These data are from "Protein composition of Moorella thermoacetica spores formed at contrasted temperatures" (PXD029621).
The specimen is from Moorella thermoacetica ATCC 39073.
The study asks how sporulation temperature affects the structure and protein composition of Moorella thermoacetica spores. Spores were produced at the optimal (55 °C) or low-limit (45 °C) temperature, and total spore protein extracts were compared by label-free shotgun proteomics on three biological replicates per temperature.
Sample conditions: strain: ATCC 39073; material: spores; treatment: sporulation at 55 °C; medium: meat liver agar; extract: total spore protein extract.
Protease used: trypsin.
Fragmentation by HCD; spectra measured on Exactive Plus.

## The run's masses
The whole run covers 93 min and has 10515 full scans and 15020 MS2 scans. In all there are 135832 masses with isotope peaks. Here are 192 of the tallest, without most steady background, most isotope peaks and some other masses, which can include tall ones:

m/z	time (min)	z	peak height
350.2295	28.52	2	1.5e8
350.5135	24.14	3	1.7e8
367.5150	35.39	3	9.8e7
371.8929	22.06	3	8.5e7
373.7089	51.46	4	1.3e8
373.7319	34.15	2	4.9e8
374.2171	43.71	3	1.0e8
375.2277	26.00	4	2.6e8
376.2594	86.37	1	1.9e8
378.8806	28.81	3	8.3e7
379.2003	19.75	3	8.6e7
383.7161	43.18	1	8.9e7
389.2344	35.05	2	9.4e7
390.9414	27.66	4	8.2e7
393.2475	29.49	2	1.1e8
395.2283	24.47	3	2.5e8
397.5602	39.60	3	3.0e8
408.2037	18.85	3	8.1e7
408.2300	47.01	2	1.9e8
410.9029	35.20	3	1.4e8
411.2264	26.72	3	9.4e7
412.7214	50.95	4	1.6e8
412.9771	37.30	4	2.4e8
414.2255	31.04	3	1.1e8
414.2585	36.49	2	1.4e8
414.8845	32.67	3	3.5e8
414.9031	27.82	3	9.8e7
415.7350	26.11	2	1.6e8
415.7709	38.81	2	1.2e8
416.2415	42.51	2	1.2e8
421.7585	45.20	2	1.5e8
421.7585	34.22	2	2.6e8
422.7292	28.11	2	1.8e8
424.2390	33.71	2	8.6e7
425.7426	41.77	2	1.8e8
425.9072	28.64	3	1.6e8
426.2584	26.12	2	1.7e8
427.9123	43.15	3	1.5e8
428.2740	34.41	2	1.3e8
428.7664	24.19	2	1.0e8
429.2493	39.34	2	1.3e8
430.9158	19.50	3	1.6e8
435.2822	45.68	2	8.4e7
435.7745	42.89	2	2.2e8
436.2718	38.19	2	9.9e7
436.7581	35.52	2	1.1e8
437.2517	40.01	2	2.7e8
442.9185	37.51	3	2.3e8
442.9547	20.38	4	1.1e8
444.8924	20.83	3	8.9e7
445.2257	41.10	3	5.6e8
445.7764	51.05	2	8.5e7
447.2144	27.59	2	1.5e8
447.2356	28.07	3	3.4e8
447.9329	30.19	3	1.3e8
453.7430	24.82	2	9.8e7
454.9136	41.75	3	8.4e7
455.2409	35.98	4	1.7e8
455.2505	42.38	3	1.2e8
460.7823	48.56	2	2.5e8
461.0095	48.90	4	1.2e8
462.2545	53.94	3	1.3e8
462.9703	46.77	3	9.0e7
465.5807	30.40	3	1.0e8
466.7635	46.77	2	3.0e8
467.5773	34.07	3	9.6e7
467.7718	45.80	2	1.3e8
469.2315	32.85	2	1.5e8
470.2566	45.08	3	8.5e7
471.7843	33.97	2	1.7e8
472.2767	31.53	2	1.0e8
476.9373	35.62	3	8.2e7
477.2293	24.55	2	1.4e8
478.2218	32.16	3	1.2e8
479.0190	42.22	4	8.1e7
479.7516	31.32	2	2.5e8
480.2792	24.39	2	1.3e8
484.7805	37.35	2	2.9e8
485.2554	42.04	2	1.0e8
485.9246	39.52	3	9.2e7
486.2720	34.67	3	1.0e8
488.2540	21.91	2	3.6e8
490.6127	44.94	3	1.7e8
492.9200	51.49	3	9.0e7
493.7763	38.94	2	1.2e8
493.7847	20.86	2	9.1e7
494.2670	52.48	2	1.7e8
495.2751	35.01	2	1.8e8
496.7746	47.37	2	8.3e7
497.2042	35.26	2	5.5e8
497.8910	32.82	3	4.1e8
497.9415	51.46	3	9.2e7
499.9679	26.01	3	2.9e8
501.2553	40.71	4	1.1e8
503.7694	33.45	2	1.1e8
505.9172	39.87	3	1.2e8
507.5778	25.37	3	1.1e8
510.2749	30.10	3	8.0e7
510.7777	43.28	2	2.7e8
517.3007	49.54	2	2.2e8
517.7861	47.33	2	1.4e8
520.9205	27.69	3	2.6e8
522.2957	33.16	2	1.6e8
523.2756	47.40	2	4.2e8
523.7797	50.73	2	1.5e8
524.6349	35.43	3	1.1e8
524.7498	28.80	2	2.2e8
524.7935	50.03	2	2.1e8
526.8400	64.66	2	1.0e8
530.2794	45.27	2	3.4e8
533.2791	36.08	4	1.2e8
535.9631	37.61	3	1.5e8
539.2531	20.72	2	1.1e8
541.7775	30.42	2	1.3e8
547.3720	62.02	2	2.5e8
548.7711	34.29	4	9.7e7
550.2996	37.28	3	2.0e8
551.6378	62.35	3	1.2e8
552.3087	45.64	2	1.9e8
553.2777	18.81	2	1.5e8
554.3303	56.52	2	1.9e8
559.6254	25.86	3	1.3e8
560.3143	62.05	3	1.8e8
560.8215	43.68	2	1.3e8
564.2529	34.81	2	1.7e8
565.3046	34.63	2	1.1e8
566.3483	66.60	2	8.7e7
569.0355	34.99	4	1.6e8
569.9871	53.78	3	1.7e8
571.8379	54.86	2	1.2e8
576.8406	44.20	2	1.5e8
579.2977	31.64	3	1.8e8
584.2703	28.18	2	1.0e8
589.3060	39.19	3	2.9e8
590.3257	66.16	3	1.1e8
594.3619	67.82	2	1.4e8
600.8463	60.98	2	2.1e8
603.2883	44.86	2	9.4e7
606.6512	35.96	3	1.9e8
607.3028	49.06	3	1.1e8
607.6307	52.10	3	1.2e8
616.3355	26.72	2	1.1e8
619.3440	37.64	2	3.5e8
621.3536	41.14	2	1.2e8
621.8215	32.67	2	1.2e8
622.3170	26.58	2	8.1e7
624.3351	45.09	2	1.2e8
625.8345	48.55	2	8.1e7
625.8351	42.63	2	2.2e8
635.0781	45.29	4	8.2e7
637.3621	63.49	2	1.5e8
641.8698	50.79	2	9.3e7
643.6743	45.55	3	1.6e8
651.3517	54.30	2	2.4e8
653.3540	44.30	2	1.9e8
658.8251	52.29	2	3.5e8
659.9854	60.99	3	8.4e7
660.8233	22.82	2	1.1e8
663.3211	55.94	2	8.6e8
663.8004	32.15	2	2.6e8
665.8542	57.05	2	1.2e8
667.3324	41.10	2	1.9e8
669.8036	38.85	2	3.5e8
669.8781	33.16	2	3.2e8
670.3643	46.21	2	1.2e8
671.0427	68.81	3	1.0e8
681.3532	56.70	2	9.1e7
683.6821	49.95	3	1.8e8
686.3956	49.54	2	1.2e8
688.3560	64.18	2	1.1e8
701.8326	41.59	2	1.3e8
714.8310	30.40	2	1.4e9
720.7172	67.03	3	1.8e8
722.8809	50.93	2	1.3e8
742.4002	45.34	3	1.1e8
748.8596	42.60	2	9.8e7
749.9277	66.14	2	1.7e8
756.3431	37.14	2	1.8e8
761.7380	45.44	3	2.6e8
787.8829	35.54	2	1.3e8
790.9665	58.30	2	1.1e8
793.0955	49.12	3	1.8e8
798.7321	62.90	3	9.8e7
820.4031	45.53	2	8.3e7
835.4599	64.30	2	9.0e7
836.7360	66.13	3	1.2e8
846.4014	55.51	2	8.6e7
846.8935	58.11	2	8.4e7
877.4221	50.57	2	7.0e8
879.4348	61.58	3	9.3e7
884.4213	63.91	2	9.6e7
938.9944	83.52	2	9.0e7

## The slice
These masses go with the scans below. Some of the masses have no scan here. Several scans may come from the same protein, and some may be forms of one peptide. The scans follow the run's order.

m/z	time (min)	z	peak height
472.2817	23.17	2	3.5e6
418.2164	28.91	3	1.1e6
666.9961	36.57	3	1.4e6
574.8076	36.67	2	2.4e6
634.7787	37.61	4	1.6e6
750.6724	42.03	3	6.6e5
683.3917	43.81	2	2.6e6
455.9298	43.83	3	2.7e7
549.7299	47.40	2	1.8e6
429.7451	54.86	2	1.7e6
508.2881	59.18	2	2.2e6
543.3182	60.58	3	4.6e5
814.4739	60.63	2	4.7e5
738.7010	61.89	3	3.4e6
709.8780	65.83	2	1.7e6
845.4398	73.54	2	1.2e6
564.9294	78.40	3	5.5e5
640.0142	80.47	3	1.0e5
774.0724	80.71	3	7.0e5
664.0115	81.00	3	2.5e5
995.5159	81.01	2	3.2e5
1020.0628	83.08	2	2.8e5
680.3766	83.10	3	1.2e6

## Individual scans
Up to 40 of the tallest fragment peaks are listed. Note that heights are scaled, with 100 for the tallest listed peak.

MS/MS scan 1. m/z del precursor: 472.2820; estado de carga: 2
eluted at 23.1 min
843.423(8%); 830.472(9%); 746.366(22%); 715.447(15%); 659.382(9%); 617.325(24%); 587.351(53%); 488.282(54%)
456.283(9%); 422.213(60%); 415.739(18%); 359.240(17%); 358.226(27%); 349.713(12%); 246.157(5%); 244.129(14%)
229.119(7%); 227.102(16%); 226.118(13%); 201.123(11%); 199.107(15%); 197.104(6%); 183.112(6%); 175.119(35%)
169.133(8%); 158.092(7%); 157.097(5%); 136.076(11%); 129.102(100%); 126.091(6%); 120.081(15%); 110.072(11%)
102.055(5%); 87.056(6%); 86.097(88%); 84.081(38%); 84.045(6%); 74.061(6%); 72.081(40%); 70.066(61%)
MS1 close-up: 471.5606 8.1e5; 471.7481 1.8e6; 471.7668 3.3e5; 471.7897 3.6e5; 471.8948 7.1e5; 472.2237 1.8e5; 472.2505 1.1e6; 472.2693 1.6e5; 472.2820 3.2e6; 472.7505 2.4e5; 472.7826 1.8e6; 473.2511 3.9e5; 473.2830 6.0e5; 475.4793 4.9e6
Peak identities:
175.12	y1
359.24	y3
488.28	y4
587.35	y5
715.45	y6
358.23	y6^2+
830.47	y7
415.74	y7^2+
229.12	b2
456.28	b4
158.09	y1-NH3
349.71	y6-NH3^2+
201.12	a2
244.13	internal DK
72.08	imm. V
84.05	imm. E-H2O
84.08	imm. K-NH3
86.10	imm. L/I
102.06	imm. E
Top candidate: LDKVEALR - 0.99
From: S-adenosylmethionine synthase (metK, Q2RK28)

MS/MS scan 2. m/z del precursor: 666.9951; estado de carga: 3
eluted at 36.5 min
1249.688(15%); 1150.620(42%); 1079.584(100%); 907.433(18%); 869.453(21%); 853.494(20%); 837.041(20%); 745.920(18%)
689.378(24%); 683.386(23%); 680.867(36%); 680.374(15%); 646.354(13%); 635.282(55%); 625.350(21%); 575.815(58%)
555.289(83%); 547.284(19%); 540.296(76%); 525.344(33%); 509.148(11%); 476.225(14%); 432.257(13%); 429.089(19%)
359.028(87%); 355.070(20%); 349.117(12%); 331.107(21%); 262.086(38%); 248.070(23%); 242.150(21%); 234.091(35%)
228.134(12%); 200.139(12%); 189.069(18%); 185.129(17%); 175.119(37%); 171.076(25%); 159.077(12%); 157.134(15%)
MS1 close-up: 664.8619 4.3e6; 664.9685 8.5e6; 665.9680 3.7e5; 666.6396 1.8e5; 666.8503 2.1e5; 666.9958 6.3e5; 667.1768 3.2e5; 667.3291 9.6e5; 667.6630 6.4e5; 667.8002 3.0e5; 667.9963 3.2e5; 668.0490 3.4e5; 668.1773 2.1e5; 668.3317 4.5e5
Peak identities:
175.12	y1
555.29	y5
683.39	y6
853.49	y8
1079.58	y10
540.30	y10^2+
1150.62	y11
575.82	y11^2+
1249.69	y12
625.35	y12^2+
689.38	y13^2+
745.92	y14^2+
869.45	y16^2+
262.09	b2
349.12	b3
509.15	b4
680.37	y13-H2O^2+
680.87	y13-NH3^2+
331.11	b3-H2O
234.09	a2
200.14	internal QV-CO
228.13	internal QV
242.15	internal IQ
248.07	internal SC(cam)
Top candidate: C(cam)TSC(cam)IQVAPEGIKPGPER - 0.99
From: Dissimilatory sulfite reductase beta subunit (Moth_1629, Q2RI08)

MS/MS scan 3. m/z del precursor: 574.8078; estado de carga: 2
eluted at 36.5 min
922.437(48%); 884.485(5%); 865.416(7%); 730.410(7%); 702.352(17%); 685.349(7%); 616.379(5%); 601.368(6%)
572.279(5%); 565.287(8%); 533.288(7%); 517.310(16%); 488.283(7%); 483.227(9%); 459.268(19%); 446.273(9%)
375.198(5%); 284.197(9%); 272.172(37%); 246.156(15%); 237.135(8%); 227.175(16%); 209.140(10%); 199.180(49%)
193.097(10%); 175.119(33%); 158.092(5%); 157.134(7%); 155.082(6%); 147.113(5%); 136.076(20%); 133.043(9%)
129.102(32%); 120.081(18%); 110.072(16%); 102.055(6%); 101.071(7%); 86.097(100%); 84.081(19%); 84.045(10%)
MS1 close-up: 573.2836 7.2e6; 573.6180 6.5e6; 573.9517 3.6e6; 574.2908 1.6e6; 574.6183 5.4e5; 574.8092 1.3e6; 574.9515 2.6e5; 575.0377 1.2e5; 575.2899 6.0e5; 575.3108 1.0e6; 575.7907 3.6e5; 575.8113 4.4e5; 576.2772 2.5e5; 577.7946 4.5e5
Peak identities:
175.12	y1
459.27	y4
702.35	y6
865.42	y7
922.44	y8
227.18	b2
284.20	b3
158.09	y1-NH3
199.18	a2
84.05	imm. Q-NH3
86.10	imm. L/I
101.07	imm. Q
136.08	imm. Y
Top candidate: LLGYQDGQVR - 0.99
From: Ribosome maturation factor RimP (rimP, Q2RJM9)

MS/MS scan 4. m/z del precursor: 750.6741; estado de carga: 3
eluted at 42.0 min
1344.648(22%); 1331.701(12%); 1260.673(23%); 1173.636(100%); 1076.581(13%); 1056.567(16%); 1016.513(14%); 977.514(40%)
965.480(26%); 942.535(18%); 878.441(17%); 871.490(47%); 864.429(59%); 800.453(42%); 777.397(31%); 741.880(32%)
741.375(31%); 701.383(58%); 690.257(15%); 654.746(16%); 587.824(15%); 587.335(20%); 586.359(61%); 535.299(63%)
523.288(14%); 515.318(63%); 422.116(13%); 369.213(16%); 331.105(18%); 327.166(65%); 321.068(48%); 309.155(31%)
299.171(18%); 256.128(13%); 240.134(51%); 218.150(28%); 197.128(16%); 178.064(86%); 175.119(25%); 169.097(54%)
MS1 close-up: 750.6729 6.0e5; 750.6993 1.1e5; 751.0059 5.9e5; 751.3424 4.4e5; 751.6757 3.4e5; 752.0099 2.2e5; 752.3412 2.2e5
Peak identities:
218.15	y2
515.32	y5
586.36	y6
701.38	y7
800.45	y8
871.49	y9
942.54	y10
1056.57	y11
1344.65	y13
965.48	y18^2+
321.07	b2
422.12	b3
654.75	b10^2+
690.26	b11^2+
256.13	internal APS
369.21	internal APSI
Top candidate: C(cam)C(cam)TSFIHC(cam)QNAAVDAPSIAK - 0.99
From: Dissimilatory sulfite reductase beta subunit (Moth_1629, Q2RI08)

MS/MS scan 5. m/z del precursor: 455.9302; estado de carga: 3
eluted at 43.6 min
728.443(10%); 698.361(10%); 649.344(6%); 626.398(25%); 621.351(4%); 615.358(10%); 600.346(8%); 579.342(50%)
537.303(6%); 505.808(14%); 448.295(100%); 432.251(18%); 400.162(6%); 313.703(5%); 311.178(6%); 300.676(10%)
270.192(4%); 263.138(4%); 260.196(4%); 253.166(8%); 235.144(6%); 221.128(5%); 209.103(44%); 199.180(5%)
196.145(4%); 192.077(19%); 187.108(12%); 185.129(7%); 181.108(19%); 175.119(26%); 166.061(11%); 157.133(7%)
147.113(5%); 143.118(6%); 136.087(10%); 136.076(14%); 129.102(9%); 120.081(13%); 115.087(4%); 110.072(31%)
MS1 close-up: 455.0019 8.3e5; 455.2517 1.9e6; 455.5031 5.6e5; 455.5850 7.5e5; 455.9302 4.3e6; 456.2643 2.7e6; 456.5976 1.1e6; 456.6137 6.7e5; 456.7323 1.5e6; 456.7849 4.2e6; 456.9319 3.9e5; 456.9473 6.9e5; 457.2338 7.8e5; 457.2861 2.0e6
Peak identities:
175.12	y1
626.40	y6
313.70	y6^2+
448.30	y8^2+
505.81	y9^2+
579.34	y10^2+
432.25	y11^3+
209.10	b2
270.19	y2-H2O
181.11	a2
157.13	internal AI-CO
185.13	internal AI
400.16	internal HFD
110.07	imm. H
120.08	imm. F
Top candidate: AHFDLRPGAIIR - 0.90
From: S-adenosylmethionine synthase (metK, Q2RK28)

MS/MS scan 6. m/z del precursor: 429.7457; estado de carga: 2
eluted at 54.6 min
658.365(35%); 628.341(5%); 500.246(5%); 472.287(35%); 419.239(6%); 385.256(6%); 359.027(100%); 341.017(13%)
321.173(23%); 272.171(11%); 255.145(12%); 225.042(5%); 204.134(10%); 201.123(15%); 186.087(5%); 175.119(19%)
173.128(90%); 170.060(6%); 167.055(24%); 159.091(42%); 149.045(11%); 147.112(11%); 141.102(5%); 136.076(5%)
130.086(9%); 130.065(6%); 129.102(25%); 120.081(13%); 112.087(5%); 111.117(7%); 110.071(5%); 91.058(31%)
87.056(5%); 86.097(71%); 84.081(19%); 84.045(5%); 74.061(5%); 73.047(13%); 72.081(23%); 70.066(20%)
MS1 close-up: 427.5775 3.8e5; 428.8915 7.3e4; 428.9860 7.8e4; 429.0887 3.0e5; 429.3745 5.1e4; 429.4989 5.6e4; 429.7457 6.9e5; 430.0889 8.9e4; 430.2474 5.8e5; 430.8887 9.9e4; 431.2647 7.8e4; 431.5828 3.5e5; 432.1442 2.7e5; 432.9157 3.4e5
Peak identities:
175.12	y1
272.17	y2
385.26	y3
472.29	y4
658.37	y5
201.12	b2
255.15	y2-NH3
321.17	y5-NH3^2+
173.13	a2
70.07	imm. P
86.10	imm. L/I
112.09	imm. R-NH3
159.09	imm. W
Top candidate: SLWSLPR - 0.99
From: DNA protecting protein DprA (Moth_1025, Q2RJQ0)

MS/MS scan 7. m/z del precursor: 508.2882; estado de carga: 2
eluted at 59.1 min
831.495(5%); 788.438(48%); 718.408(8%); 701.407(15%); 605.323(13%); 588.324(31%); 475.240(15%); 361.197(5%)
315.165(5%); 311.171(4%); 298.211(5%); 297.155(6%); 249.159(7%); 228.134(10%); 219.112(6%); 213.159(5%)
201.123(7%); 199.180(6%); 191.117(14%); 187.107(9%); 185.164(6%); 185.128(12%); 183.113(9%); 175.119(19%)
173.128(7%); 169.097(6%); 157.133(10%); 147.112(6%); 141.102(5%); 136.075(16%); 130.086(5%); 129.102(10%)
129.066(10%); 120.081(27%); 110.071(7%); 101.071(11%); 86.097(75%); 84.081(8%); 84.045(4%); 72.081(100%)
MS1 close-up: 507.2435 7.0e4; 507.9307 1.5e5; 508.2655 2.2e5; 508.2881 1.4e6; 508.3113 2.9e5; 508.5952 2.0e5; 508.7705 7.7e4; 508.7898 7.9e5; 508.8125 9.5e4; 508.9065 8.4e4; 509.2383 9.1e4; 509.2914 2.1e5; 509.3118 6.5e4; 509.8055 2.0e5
Peak identities:
175.12	y1
361.20	y2
475.24	y3
588.32	y4
701.41	y5
788.44	y6
129.07	b2
228.13	b3
315.17	b4
297.16	b4-H2O
101.07	a2
169.10	internal VS-H2O
173.13	internal SL-CO
183.11	internal SL-H2O
187.11	internal VS
201.12	internal SL
72.08	imm. V
86.10	imm. L/I
Top candidate: GAVSLLNWR - 0.99
From: DNA protecting protein DprA (Moth_1025, Q2RJQ0)

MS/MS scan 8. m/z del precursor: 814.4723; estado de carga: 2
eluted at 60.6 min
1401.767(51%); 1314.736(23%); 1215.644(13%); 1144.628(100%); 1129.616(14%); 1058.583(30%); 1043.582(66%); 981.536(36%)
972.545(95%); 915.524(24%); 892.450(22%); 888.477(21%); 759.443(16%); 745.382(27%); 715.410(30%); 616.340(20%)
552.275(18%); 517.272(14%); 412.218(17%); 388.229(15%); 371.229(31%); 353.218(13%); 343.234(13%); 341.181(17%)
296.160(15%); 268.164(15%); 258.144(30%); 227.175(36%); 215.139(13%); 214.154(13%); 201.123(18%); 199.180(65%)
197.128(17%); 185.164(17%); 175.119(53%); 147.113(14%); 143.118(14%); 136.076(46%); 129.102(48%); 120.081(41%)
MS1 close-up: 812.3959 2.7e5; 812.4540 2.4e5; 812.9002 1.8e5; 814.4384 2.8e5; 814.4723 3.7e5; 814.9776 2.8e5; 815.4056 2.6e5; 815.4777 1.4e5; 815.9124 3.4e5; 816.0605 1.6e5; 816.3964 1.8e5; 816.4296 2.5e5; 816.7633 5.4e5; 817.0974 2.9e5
Peak identities:
175.12	y1
388.23	y4
517.27	y5
616.34	y6
715.41	y7
915.52	y9
972.55	y10
1043.58	y11
1144.63	y12
1314.74	y14
1401.77	y15
227.18	b2
371.23	b4
353.22	b4-H2O
199.18	a2
343.23	a4
197.13	internal LT-H2O
201.12	internal IS
215.14	internal LT
258.14	internal ISG
Top candidate: IISGLTAGTVVVEAAAR - 0.99
From: DNA protecting protein DprA (Moth_1025, Q2RJQ0)

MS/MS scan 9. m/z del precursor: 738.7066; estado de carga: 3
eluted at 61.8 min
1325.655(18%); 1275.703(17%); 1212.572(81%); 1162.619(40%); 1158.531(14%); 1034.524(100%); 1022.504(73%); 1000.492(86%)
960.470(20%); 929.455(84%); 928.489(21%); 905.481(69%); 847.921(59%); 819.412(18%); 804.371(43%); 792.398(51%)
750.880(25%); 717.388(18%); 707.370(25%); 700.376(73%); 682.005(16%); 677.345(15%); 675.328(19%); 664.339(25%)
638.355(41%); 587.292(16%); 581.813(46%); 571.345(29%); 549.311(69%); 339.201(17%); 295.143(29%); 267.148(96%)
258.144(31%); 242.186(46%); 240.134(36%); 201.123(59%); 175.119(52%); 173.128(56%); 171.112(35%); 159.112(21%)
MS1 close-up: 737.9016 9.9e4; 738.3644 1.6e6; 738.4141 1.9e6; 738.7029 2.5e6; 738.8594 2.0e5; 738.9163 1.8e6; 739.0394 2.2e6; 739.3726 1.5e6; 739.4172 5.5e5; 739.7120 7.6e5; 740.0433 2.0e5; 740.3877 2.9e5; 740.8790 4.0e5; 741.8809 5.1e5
Peak identities:
175.12	y1
587.29	y4
700.38	y5
928.49	y7
677.35	y11^2+
750.88	y12^2+
819.41	y13^2+
847.92	y14^2+
929.46	y15^2+
1022.50	y17^2+
682.01	y17^3+
171.11	b2
258.14	b3
240.13	b3-H2O
339.20	b4-H2O
Top candidate: AVSVYGHFGRPDLDLPWER - 0.99
From: S-adenosylmethionine synthase (metK, Q2RK28)

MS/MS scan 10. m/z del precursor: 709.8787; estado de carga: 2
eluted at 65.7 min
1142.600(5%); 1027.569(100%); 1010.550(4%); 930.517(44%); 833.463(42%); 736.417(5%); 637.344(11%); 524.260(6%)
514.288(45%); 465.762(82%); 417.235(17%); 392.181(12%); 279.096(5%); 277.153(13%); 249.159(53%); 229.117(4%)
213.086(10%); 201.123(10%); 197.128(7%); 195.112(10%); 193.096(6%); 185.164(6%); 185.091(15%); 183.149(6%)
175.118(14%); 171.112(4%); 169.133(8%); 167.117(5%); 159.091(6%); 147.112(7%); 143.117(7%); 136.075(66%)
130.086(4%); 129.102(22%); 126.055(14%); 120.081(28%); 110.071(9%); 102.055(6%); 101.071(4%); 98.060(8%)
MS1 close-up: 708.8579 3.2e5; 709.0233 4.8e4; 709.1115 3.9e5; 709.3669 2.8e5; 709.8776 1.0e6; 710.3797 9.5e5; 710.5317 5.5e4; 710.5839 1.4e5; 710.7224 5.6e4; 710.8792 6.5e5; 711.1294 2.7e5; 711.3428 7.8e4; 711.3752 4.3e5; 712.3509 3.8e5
Peak identities:
175.12	y1
524.26	y3
637.34	y4
736.42	y5
833.46	y6
417.24	y6^2+
930.52	y7
465.76	y7^2+
1027.57	y8
514.29	y8^2+
1142.60	y9
277.15	b2
392.18	b3
1010.55	y8-NH3
249.16	a2
167.12	internal PP-CO
169.13	internal PV-CO
185.09	internal DP-CO
195.11	internal PP
197.13	internal PV
213.09	internal DP
279.10	internal YD
136.08	imm. Y
159.09	imm. W
Top candidate: IYDPPPVLYWR - 0.99
From: DNA protecting protein DprA (Moth_1025, Q2RJQ0)

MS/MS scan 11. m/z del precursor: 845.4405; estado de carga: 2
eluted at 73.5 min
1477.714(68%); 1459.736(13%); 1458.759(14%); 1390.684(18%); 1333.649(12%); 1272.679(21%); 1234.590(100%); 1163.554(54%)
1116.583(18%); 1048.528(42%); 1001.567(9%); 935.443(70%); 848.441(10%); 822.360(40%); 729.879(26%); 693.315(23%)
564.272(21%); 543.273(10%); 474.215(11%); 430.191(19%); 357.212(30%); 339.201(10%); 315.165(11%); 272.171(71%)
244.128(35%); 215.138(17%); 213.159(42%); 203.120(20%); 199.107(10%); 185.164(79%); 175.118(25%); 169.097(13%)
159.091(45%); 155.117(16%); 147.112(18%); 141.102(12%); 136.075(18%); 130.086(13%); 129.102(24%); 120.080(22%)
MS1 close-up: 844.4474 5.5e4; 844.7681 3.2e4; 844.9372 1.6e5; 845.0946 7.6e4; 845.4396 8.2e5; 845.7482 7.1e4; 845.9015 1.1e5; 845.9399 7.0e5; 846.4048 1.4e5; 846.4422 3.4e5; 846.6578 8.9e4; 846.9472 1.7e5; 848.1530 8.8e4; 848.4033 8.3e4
Peak identities:
175.12	y1
272.17	y2
564.27	y4
693.32	y5
822.36	y6
935.44	y7
1048.53	y8
1163.55	y9
1234.59	y10
1333.65	y11
1390.68	y12
1477.71	y13
213.16	b2
357.21	b4
339.20	b4-H2O
185.16	a2
244.13	internal VSG
315.17	internal SGVA
136.08	imm. Y
Top candidate: LVSGVADILEEYEPR - 0.99
From: DNA protecting protein DprA (Moth_1025, Q2RJQ0)

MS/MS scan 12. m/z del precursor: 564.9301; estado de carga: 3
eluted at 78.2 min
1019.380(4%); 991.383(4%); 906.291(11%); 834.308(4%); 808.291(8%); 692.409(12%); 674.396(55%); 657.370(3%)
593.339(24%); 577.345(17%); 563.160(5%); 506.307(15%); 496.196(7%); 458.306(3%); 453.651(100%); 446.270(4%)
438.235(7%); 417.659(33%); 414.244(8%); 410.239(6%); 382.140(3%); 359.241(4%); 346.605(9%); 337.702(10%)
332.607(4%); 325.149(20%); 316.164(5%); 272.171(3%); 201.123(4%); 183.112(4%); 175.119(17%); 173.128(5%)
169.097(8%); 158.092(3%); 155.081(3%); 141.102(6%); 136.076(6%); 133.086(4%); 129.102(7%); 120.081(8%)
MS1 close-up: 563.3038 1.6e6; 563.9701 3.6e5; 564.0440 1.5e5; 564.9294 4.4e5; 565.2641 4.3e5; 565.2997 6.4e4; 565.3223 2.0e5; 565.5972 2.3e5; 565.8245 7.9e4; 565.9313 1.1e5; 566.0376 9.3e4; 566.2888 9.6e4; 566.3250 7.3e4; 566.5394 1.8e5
Peak identities: no ion series assigned
Top candidate: none found

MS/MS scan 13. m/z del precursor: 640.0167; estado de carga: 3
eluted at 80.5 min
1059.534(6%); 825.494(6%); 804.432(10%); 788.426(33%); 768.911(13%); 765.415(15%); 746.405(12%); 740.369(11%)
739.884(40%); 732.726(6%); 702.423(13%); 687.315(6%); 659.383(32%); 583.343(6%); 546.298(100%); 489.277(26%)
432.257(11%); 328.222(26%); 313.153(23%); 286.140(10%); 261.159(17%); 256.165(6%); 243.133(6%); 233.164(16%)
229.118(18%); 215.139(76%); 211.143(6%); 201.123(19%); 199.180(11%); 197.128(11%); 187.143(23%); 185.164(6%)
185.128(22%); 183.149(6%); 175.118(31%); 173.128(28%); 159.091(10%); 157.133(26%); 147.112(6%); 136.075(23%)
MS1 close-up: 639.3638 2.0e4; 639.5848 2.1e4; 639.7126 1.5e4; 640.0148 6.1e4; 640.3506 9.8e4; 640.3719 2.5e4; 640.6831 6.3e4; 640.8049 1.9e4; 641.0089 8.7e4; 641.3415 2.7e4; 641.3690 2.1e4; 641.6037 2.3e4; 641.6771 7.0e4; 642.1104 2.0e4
Peak identities: no ion series assigned
Top candidate: no confident match

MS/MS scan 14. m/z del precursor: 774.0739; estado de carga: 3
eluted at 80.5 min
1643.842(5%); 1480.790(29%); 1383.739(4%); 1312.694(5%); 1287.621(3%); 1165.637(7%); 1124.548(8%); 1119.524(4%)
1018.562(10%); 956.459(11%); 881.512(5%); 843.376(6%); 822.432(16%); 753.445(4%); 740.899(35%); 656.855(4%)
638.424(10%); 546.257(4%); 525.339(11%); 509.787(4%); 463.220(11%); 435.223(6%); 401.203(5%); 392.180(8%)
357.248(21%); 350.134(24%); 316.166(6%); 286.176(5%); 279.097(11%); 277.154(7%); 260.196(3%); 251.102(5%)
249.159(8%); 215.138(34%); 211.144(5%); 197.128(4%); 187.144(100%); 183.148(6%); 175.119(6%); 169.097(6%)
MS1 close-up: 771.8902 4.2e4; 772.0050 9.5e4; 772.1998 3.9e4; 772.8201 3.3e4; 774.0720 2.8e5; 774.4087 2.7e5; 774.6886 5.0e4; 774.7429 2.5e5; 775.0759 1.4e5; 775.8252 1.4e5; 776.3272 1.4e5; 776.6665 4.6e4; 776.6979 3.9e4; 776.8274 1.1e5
Peak identities:
260.20	y2
357.25	y3
525.34	y5
638.42	y6
753.45	y7
881.51	y8
1018.56	y9
509.79	y9^2+
1165.64	y10
1312.69	y11
656.86	y11^2+
1383.74	y12
1480.79	y13
740.90	y13^2+
1643.84	y14
822.43	y14^2+
215.14	b2
286.18	b3
401.20	b4
197.13	b2-H2O
546.26	b5-H2O
187.14	a2
169.10	internal PA
183.15	internal LP-CO
211.14	internal LP
249.16	internal YL-CO
251.10	internal DY-CO
277.15	internal YL
279.10	internal DY
316.17	internal PAF
350.13	internal ADY
392.18	internal DYL
463.22	internal LADY
Top candidate: TLADYLYPAFFHQDLPAPLK - 0.99
From: Dissimilatory sulfite reductase beta subunit (Moth_1629, Q2RI08)

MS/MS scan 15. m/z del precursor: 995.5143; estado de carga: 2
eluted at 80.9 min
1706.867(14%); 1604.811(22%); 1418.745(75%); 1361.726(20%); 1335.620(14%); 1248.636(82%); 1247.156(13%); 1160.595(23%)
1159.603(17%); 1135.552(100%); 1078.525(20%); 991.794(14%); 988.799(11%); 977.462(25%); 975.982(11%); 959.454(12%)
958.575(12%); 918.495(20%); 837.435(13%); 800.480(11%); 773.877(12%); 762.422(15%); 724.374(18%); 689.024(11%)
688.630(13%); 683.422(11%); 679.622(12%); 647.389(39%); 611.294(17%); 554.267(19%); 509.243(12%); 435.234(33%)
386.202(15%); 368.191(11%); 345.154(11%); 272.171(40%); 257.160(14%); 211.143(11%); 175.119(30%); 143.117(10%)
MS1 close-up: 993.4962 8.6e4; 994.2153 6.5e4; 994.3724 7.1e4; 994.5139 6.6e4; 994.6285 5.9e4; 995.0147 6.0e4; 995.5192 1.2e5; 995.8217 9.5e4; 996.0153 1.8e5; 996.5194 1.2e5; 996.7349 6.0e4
Peak identities:
175.12	y1
272.17	y2
435.23	y3
647.39	y5
762.42	y6
918.50	y8
1078.53	y9
1135.55	y10
1248.64	y11
1361.73	y12
1418.75	y13
1604.81	y14
386.20	b5
368.19	b5-H2O
554.27	b6-H2O
611.29	b7-H2O
724.37	b8-H2O
345.15	internal TWG
Top candidate: GGGLTWGILGC(cam)GVDIVYPR - 0.99
From: DNA protecting protein DprA (Moth_1025, Q2RJQ0)

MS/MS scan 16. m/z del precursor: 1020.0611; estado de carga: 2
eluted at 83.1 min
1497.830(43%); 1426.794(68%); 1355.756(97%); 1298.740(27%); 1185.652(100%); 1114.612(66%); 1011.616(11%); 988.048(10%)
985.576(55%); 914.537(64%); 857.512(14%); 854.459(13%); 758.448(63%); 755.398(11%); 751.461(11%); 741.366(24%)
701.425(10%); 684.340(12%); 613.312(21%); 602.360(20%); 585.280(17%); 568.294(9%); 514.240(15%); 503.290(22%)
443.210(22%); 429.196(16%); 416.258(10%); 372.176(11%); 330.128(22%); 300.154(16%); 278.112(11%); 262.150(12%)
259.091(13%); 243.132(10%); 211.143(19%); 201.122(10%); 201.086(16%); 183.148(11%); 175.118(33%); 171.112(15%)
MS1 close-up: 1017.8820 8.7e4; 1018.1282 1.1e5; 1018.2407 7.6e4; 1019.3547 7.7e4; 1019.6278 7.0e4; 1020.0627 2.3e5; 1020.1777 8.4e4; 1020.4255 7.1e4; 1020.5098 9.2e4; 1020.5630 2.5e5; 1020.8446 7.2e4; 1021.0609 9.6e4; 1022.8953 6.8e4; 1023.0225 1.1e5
Peak identities:
175.12	y1
416.26	y4
503.29	y5
602.36	y6
701.43	y7
758.45	y8
857.51	y9
914.54	y10
985.58	y11
1114.61	y12
1185.65	y13
1298.74	y14
1355.76	y15
1426.79	y16
1497.83	y17
171.11	b2
300.15	b3
429.20	b4
613.31	b6
741.37	b8
854.46	b9
201.09	internal AE
243.13	internal EL
259.09	internal EE
330.13	internal AEE
372.18	internal EEL
443.21	internal AEEL
Top candidate: VAEELAAGLAEAGVGVVSGLAR - 0.99
From: DNA protecting protein DprA (Moth_1025, Q2RJQ0)

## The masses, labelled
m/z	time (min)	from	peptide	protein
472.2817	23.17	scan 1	LDKVEALR	metK
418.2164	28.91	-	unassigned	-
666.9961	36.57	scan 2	C(cam)TSC(cam)IQVAPEGIKPGPER	Dissimilatory sulfite reductase beta subunit (Q2RI08)
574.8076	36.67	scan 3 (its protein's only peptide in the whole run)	LLGYQDGQVR	rimP (rests on one peptide)
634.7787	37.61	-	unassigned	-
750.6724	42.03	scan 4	C(cam)C(cam)TSFIHC(cam)QNAAVDAPSIAK	Dissimilatory sulfite reductase beta subunit (Q2RI08)
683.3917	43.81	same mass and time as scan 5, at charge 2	AHFDLRPGAIIR	metK
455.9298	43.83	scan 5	AHFDLRPGAIIR	metK
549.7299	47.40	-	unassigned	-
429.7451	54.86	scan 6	SLWSLPR	DNA protecting protein DprA (Q2RJQ0)
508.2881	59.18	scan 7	GAVSLLNWR	DNA protecting protein DprA (Q2RJQ0)
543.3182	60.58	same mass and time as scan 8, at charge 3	IISGLTAGTVVVEAAAR	DNA protecting protein DprA (Q2RJQ0)
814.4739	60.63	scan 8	IISGLTAGTVVVEAAAR	DNA protecting protein DprA (Q2RJQ0)
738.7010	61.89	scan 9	AVSVYGHFGRPDLDLPWER	metK
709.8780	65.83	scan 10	IYDPPPVLYWR	DNA protecting protein DprA (Q2RJQ0)
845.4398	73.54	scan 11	LVSGVADILEEYEPR	DNA protecting protein DprA (Q2RJQ0)
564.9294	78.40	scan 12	unassigned	-
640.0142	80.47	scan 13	unassigned	-
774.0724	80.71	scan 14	TLADYLYPAFFHQDLPAPLK	Dissimilatory sulfite reductase beta subunit (Q2RI08)
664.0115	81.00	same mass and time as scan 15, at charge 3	GGGLTWGILGC(cam)GVDIVYPR	DNA protecting protein DprA (Q2RJQ0)
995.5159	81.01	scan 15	GGGLTWGILGC(cam)GVDIVYPR	DNA protecting protein DprA (Q2RJQ0)
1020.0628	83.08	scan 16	VAEELAAGLAEAGVGVVSGLAR	DNA protecting protein DprA (Q2RJQ0)
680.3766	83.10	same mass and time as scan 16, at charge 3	VAEELAAGLAEAGVGVVSGLAR	DNA protecting protein DprA (Q2RJQ0)

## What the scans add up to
- Scans 1, 5 and 9: 3 peptides of S-adenosylmethionine synthase (metK, Q2RK28). These scans cover residues 342-353 and 364-390 of its 395 residues.
- Scans 2, 4 and 14: 3 peptides of Dissimilatory sulfite reductase beta subunit (Moth_1629, Q2RI08). These scans cover residues 125-164 and 239-256 of its 355 residues.
- Scans 6, 7, 8, 10, 11, 15 and 16: 7 peptides of DNA protecting protein DprA (Moth_1025, Q2RJQ0). These scans cover residues 51-59, 93-103, 129-150, 163-181, 217-233 and 275-296 of its 361 residues.